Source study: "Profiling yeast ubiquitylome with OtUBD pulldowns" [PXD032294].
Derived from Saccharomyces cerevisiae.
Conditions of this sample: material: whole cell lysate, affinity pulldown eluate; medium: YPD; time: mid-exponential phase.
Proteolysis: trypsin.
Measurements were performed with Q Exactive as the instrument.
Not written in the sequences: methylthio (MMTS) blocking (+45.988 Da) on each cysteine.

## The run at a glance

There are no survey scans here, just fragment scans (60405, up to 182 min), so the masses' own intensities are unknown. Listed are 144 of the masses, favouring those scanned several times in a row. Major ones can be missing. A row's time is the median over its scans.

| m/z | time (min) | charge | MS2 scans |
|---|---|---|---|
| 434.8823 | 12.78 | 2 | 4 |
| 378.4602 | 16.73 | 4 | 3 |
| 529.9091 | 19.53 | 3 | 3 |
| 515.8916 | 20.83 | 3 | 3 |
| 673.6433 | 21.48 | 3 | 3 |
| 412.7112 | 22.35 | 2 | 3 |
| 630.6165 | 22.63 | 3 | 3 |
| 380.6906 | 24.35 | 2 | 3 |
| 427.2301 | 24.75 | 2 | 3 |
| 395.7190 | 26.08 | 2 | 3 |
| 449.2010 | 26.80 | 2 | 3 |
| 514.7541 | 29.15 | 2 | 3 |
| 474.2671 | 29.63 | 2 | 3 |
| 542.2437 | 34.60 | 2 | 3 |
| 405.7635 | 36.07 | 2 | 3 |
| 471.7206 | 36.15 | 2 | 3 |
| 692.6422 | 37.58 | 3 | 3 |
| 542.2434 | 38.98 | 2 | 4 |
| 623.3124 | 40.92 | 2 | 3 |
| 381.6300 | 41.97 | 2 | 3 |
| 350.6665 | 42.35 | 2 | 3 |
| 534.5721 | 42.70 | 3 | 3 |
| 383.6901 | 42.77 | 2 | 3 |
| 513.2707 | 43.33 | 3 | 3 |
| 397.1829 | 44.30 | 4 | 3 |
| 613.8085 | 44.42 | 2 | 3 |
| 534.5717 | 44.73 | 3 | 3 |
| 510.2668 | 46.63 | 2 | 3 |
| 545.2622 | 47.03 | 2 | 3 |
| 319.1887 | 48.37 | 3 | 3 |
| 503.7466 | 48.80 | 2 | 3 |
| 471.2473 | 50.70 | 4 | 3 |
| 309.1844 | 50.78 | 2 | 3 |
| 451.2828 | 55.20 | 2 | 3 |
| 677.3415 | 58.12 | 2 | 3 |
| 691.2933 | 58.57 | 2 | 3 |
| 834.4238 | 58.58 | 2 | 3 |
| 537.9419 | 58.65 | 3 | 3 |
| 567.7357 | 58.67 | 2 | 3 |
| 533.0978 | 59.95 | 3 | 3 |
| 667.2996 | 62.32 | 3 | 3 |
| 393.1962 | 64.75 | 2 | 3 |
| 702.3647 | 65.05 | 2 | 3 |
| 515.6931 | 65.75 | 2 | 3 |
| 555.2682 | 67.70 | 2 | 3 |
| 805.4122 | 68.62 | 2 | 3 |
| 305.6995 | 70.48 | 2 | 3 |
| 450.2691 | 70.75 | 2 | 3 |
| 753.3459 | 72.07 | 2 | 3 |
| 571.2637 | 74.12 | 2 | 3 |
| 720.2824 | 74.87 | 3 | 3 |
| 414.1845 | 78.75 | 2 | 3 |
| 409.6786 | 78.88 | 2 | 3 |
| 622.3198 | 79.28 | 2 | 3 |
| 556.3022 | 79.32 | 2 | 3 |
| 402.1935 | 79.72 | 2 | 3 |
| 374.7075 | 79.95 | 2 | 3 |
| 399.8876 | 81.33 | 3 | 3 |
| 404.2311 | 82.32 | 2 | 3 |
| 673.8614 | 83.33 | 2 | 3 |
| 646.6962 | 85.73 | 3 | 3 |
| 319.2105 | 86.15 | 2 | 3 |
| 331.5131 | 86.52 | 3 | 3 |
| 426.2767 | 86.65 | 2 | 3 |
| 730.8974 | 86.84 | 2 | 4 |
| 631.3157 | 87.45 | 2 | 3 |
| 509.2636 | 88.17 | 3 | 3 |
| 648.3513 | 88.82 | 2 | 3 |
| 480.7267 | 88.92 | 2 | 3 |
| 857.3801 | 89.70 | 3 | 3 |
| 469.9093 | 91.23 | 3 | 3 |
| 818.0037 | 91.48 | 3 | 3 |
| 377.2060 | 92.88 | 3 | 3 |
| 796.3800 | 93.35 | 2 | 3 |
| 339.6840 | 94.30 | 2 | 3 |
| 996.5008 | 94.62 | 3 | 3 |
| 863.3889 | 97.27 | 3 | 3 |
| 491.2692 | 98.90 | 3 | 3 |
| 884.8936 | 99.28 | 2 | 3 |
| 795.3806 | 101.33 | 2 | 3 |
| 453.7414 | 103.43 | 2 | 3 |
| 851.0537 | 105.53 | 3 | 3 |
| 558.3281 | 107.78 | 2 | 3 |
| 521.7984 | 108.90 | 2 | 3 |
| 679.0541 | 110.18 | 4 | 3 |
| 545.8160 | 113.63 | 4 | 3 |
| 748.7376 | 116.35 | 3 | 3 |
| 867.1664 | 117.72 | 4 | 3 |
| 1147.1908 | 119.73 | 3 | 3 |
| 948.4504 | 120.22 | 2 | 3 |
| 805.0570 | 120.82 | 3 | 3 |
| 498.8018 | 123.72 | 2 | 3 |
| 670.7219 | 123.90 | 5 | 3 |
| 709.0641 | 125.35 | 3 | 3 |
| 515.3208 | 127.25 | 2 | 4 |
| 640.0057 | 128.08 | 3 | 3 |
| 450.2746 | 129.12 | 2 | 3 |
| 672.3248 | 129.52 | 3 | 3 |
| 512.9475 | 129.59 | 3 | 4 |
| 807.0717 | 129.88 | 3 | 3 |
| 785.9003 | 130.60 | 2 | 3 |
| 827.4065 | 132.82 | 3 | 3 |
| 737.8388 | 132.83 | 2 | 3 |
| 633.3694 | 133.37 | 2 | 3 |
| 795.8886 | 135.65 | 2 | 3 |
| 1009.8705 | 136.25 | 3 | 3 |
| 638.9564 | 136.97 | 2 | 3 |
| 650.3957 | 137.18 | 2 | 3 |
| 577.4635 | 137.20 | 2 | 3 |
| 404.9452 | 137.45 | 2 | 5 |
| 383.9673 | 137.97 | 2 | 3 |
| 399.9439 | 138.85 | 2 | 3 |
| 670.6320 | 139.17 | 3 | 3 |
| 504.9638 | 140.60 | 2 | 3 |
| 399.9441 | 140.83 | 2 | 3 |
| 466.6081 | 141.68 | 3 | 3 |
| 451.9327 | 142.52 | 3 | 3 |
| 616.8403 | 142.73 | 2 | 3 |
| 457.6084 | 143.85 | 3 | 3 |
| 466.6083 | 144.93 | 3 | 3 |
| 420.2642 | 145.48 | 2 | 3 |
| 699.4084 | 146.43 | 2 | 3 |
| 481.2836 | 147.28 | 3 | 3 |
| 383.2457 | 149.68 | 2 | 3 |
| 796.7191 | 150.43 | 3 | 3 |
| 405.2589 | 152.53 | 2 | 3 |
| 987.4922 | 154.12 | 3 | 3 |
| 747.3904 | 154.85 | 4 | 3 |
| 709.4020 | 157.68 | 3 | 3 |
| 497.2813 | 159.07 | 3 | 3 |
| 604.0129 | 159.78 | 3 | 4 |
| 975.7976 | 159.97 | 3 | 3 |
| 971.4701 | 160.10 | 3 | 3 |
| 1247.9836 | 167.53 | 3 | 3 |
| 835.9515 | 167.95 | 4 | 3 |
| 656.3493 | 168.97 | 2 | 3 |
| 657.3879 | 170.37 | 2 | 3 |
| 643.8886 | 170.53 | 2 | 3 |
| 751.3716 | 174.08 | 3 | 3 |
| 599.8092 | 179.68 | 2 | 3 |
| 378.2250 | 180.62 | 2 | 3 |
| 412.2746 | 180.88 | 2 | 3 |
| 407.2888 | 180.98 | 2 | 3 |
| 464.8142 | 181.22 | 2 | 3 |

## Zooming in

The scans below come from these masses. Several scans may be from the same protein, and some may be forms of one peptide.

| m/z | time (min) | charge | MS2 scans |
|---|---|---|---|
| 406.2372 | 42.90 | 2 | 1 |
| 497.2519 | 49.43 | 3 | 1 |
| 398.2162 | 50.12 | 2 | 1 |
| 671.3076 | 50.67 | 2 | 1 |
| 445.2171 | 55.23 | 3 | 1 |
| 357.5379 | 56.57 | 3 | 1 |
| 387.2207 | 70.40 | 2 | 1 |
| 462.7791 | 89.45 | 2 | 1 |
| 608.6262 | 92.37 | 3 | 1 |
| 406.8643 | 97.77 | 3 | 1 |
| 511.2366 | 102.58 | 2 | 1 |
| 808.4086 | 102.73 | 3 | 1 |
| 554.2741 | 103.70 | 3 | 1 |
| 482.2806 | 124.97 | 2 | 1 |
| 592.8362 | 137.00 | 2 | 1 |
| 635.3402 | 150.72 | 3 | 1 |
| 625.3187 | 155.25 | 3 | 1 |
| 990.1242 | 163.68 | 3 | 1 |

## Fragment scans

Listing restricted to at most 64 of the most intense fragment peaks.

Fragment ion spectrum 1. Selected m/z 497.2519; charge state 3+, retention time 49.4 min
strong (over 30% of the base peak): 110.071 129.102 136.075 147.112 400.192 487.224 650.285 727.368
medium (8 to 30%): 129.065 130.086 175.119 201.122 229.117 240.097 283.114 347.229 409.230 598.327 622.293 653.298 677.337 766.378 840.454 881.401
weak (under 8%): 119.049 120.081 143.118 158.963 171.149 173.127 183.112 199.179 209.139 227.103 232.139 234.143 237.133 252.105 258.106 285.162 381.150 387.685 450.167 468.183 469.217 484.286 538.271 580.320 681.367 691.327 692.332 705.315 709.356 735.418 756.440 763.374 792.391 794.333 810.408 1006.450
Possible identities:
1. RAGDSYIENHSLK (prob. 99%)
Fragment ions:
ion	m/z
Y immonium	136.075
b6+	650.285
b5+	487.224
y1-H2O+	129.102
b4+	400.192
H immonium	110.071
y6+	727.368
y1+	147.112
a6+	622.293
y1-NH3+	130.086
y7+	840.454
y5+	598.327
internal SL	201.122
internal AG	129.065
y3+	347.229
b7+	763.374
internal SL-H2O	183.112
y6-H2O+	709.356
b3+	285.162
internal SL-CO	173.127
y4+	484.286
b5-H2O+	469.217
internal ENHS	468.183
internal ENH	381.150
b9+	1006.450
y5-H2O+	580.320

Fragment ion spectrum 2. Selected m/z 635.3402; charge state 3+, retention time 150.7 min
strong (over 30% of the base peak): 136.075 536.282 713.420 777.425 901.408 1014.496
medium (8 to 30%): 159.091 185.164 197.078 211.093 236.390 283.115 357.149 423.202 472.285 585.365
Possible identities:
1. GVQHSTAGYLLGALLTM[+15.9949]R (prob. 90%)
Fragment ions:
ion	m/z
y7+	777.425
b10+	1014.496
y4+	536.282
Y immonium	136.075
b9+	901.408
y3+	423.202
y4-CH4SO+	472.285
y5-CH4SO+	585.365

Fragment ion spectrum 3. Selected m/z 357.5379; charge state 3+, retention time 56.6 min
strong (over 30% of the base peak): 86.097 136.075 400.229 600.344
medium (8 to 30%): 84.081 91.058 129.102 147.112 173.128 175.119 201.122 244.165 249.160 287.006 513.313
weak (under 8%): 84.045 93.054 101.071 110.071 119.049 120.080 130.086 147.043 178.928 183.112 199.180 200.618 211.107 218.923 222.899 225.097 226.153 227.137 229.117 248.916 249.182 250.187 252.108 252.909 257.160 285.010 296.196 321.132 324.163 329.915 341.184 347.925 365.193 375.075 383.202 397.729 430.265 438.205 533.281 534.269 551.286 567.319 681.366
Possible identities:
1. YILNHSVPK (prob. 99%)
Fragment ions:
ion	m/z
L/I immonium	86.097
Y immonium	136.075
K-NH3 immonium	84.081
y1-H2O+	129.102
y2+	244.165
a2+	249.160
y1+	147.112
H immonium	110.071
y1-NH3+	130.086
y2-H2O+	226.153
y6+	681.366
internal HS	225.097
internal HSV	324.163
y6++	341.184
y7++	397.729
y5+	567.319
internal NH	252.108
internal NHSV	438.205
internal LNH	365.193
y4+	430.265
y2-NH3+	227.137

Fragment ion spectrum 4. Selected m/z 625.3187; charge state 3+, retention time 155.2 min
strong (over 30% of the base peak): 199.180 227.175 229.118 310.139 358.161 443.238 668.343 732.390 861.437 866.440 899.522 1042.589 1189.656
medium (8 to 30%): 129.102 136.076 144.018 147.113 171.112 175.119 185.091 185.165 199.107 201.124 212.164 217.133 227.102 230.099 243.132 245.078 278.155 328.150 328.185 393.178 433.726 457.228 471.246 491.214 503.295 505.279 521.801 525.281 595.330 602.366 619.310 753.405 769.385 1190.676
Possible identities:
1. KLDDFIEFPTYLNMK (prob. 99%)
Fragment ions:
ion	m/z
y7+	866.440
b7+	861.437
b6+	732.390
y5+	668.343
b5+	619.310
y7++	433.726
Y immonium	136.076
y1-H2O+	129.102
y6+	769.385
y4+	505.279
internal LDDF	491.214
y2+	278.155
y1+	147.113

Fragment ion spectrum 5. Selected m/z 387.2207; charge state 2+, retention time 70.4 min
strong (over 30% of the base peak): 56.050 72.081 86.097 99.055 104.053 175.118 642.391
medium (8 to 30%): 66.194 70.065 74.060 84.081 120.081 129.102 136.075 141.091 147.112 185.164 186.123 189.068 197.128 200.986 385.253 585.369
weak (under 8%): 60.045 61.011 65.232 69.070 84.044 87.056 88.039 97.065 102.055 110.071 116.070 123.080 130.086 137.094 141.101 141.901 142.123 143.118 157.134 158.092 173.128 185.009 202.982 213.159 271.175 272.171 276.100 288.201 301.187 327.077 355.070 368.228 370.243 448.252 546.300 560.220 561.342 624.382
Possible identities:
1. MGSLPLR (prob. 99%)
Fragment ions:
ion	m/z
L/I immonium	86.097
M immonium	104.053
y1+	175.118
y6+	642.391
y3+	385.253
P immonium	70.065
y5+	585.369
b2+	189.068
y1-NH3+	158.092
y2+	288.201
b3+	276.100
y6-H2O+	624.382
y3-NH3+	368.228
y2-NH3+	271.175
S immonium	60.045

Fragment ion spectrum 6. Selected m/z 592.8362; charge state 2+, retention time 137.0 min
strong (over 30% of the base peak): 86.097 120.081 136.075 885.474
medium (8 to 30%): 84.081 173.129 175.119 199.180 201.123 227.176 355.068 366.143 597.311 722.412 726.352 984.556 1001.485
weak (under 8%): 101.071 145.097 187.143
Possible identities:
1. SLVYSSILFR (prob. 80%)
2. something unlisted (prob. 20%)
Fragment ions:
ion	m/z
L/I immonium	86.097
F immonium	120.081
Y immonium	136.075
y7+	885.474
a2+	173.129
b2+	201.123
y6+	722.412
y8+	984.556
internal IL-CO	199.180
y1+	175.119
internal IL	227.176

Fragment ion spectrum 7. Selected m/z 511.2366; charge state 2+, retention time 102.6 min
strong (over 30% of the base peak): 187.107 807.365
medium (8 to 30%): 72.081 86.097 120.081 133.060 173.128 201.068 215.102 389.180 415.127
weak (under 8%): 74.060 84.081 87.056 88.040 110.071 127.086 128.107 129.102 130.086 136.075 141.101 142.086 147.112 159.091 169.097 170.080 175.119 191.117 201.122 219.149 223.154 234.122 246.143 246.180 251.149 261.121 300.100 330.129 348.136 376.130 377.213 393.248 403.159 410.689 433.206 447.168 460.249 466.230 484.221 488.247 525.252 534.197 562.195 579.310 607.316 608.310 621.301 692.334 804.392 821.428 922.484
Possible identities: no confident match

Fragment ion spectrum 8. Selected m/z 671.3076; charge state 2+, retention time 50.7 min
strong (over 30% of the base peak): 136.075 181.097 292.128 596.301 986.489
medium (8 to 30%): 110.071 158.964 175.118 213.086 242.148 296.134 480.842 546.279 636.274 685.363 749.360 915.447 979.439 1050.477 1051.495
Possible identities:
1. YQATELGEQM[+15.9949]R (prob. 99%)
Fragment ions:
ion	m/z
Y immonium	136.075
y9-CH4SO+	986.489
b2+	292.128
y9+	1050.477
y8-CH4SO+	915.447
y5+	636.274
y6+	749.360
y6-CH4SO+	685.363
y8+	979.439
y1+	175.118

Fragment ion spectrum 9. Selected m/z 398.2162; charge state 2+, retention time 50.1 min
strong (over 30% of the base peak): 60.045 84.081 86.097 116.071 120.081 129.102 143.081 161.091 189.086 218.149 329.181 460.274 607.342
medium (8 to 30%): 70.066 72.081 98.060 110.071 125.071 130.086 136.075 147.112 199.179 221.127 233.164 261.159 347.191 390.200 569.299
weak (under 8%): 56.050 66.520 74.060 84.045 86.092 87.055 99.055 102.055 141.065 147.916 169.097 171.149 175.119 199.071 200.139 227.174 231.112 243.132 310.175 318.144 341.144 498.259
Possible identities:
1. STFIEAK (prob. 99%)
Fragment ions:
ion	m/z
L/I immonium	86.097
F immonium	120.081
a2+	161.091
y5+	607.342
y4+	460.274
K-NH3 immonium	84.081
y1-H2O+	129.102
y2+	218.149
b2+	189.086
y3-H2O+	329.181
a1+	60.045
y1+	147.112
internal FI-CO	233.164
y3+	347.191
internal FI	261.159
y1-NH3+	130.086
internal FIE	390.200
T immonium	74.060
E-H2O immonium	84.045
internal IE	243.132
E immonium	102.055
b3-H2O+	318.144
y2-H2O+	200.139

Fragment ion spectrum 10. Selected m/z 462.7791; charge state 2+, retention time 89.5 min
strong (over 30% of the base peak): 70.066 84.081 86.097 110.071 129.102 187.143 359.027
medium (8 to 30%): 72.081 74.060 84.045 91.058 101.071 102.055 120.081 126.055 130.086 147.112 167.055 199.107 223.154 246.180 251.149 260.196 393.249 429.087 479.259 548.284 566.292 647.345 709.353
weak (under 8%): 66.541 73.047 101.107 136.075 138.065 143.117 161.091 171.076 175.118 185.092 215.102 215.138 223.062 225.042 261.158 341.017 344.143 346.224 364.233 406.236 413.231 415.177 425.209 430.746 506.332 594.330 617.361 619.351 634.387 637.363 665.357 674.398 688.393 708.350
Possible identities:
1. HLIDSVKL (prob. 99%)
Fragment ions:
ion	m/z
L/I immonium	86.097
H immonium	110.071
K-NH3 immonium	84.081
b2+	251.149
V immonium	72.081
y2+	260.196
a2+	223.154
b5-H2O+	548.284
b6-H2O+	647.345
b5+	566.292
b4+	479.259
b3+	364.233
y4-NH3++	215.138
b6+	665.357
b3-H2O+	346.224
a6+	637.363
K immonium	101.107

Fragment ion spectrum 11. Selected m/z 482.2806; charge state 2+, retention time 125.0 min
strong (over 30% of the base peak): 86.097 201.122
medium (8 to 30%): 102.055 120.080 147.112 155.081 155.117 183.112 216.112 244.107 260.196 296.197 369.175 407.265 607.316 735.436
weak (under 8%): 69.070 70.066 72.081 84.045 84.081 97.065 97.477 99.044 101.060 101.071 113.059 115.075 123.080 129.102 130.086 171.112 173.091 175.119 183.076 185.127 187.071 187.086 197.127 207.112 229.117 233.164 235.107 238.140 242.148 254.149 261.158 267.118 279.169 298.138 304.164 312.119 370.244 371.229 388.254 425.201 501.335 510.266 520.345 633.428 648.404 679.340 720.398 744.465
Possible identities:
1. DLSFIQLK (prob. 95%)
Fragment ions:
ion	m/z
L/I immonium	86.097
a2+	201.122
y6+	735.436
F immonium	120.080
y2+	260.196
y1+	147.112
b2+	229.117
y1-H2O+	129.102
Q-NH3 immonium	84.045
internal IQ	242.148
y4+	501.335
K-NH3 immonium	84.081
y3+	388.254
internal FI-CO	233.164
b3-H2O+	298.138
y1-NH3+	130.086
y5+	648.404
internal FI	261.158
y3-H2O+	370.244
internal SF	235.107
Q immonium	101.071
y3-NH3+	371.229
internal SF-CO	207.112

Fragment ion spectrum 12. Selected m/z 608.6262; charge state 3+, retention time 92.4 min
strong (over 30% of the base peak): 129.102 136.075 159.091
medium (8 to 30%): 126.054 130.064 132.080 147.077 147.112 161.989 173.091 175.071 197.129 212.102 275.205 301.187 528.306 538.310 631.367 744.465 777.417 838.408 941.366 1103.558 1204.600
Possible identities:
1. SSWSTATDDELQDIKK (prob. 90%)
Fragment ions:
ion	m/z
W immonium	159.091
y1-H2O+	129.102
y9+	1103.558
y10+	1204.600
b2+	175.071
y2+	275.205
y6+	744.465
internal TA	173.091
y5+	631.367
y1+	147.112
a2+	147.077

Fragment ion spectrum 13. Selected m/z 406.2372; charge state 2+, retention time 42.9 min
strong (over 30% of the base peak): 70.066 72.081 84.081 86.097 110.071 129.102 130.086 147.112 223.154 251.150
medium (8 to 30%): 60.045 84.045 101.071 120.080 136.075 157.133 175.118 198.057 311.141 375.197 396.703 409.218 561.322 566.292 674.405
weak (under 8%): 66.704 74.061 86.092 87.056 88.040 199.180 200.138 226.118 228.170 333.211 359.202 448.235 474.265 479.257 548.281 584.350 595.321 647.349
Compared with scan 10, this peptide measures about 113.08 Da lighter. Recurring here: that scan's b2+, b4+ and b5+. Moved by the same mass: scan 10's y2+ to 147.112 (y1+ here).
Possible identities:
1. HLIDSVK (prob. 99%)
Fragment ions:
ion	m/z
L/I immonium	86.097
V immonium	72.081
H immonium	110.071
y1-H2O+	129.102
y1+	147.112
b2+	251.150
K-NH3 immonium	84.081
y1-NH3+	130.086
a2+	223.154
y5+	561.322
b5+	566.292
y6+	674.405
S immonium	60.045
b5-H2O+	548.281
b4+	479.257
y3+	333.211
y4+	448.235
b6-H2O+	647.349
D immonium	88.040
y2-H2O+	228.170

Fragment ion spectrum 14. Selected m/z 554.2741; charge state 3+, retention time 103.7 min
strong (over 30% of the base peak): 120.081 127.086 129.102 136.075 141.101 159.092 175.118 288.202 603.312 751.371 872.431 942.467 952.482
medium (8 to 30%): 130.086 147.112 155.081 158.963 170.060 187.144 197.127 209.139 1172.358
Possible identities: no reliable match

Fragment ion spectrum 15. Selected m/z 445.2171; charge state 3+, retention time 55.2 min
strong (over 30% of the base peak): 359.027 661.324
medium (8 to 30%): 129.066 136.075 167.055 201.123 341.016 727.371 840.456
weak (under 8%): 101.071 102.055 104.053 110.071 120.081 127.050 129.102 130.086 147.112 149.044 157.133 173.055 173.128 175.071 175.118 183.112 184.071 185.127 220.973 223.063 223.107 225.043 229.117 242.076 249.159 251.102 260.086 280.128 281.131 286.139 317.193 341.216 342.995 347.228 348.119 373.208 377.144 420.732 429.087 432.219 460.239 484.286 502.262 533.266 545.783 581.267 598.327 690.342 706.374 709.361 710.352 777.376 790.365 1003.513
Against scan 1, the neutral mass is about 156.10 Da lighter. The peaks in common include scan 1's y1+, y3+, y4+, y5+, y6+ and y7+.
Possible identities:
1. AGDSYIENHSLK (prob. 99%)
Fragment ions:
ion	m/z
Y immonium	136.075
y6+	727.371
y7+	840.456
b2+	129.066
a2+	101.071
y1-H2O+	129.102
y1+	147.112
y5+	598.327
y1-NH3+	130.086
E immonium	102.055
y6-H2O+	709.361
y8+	1003.513
y7++	420.732
y4+	484.286
internal GDS	260.086
y3+	347.228
H immonium	110.071
y8++	502.262
internal GDS-H2O	242.076
y9++	545.783

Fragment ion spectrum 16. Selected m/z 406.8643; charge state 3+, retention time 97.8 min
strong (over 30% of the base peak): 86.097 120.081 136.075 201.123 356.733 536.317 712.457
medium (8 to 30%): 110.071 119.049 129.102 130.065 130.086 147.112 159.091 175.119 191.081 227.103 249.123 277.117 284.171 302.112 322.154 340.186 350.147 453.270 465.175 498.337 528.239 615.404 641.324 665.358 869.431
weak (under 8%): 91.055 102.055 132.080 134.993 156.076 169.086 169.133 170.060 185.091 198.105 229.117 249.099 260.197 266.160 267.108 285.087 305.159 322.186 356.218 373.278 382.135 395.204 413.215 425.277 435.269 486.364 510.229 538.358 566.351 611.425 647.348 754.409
Possible identities:
1. YWDIIDEHK (prob. 99%)
Fragment ions:
ion	m/z
Y immonium	136.075
L/I immonium	86.097
internal DI-CO	201.123
b3+	465.175
y4+	528.239
W immonium	159.091
y5+	641.324
H immonium	110.071
y1+	147.112
y1-H2O+	129.102
y1-NH3+	130.086
y2+	284.171
a2+	322.154
b2+	350.147
internal WD	302.112
y7+	869.431
internal DEH	382.135
y3+	413.215
y2-H2O+	266.160
E immonium	102.055
internal EH	267.108
y6+	754.409
y3-H2O+	395.204
internal DI	229.117
internal EH-H2O	249.099
y4-H2O+	510.229
y3-H2O++	198.105

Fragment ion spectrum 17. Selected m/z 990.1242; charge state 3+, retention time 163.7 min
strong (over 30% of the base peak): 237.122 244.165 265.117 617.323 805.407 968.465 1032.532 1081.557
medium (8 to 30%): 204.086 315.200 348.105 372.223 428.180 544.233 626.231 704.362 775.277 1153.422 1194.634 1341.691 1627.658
Possible identities:
1. TYYPCTPVDSEDPLFLLYTSGSTGAPK (prob. 99%)
Fragment ions:
ion	m/z
y2+	244.165
b2+	265.117
y10+	968.465
y9+	805.407
a2+	237.122
y11+	1081.557
y7+	617.323
y8+	704.362
b3+	428.180
b14+	1627.658
y12+	1194.634
y4+	372.223
b6+	775.277
y13+	1341.691
y3+	315.200
internal PCT	348.105

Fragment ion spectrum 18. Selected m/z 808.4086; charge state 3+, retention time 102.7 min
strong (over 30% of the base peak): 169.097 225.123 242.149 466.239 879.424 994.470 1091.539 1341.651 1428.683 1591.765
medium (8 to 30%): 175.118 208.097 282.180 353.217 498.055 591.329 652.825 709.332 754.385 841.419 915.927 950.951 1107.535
Possible identities:
1. LQPAIATHYSPHLDGLQDYQR (prob. 99%)
Fragment ions:
ion	m/z
b2+	242.149
y7+	879.424
y8+	994.470
y11+	1341.651
internal PA	169.097
y12+	1428.683
y3+	466.239
y19++	1091.539
b2-NH3+	225.123
y13+	1591.765
y16++	950.951
y9+	1107.535
y5+	709.332
internal PAI	282.180
internal PAIA	353.217
y1+	175.118

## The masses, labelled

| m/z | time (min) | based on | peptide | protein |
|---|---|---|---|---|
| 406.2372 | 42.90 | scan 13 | HLIDSVK | ACS1 |
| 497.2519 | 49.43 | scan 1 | RAGDSYIENHSLK | ACS1 |
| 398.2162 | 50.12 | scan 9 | STFIEAK | VIP1 |
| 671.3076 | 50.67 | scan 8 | YQATELGEQM[+15.9949]R | VIP1 |
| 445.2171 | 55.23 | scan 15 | AGDSYIENHSLK | ACS1 |
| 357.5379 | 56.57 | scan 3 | YILNHSVPK | UBP8 |
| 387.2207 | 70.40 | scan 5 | MGSLPLR | TAF2 |
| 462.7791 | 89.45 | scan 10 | HLIDSVKL | ACS1 |
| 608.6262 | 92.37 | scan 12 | SSWSTATDDELQDIKK | ACS1 |
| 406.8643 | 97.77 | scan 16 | YWDIIDEHK | ACS1 |
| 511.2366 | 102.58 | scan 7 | unassigned | - |
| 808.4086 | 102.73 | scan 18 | LQPAIATHYSPHLDGLQDYQR | ACS1 |
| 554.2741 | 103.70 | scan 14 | unassigned | - |
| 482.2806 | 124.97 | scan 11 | DLSFIQLK | TAF2 |
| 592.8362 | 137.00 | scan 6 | SLVYSSILFR (uncertain) | TAF2, if the peptide is right |
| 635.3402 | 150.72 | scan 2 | GVQHSTAGYLLGALLTM[+15.9949]R | ACS1 |
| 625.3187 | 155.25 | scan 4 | KLDDFIEFPTYLNMK | UBP8 |
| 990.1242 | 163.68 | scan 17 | TYYPCTPVDSEDPLFLLYTSGSTGAPK | ACS1 |

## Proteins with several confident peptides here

- Scans 1, 2, 10, 12, 13, 15, 16, 17 and 18: 9 peptides of Acetyl-coenzyme A synthetase 1 (ACS1, Q01574). These scans cover residues 58-78, 302-346, 398-406, 422-434, 628-643 and 706-713 of its 713 residues.
- Scans 3 and 4: 2 peptides of Ubiquitin carboxyl-terminal hydrolase 8 (UBP8, P50102). These scans cover residues 29-37 and 375-389 of its 471 residues.
- Scans 5 and 11: 2 peptides of Transcription initiation factor TFIID subunit 2 (TAF2, P23255). These scans cover residues 600-607 and 1356-1362 of its 1407 residues. Scan 6 may belong here too.
- Scans 8 and 9: 2 peptides of Inositol hexakisphosphate and diphosphoinositol-pentakisphosphate kinase (VIP1, Q06685). These scans cover residues 510-516 and 655-665 of its 1146 residues.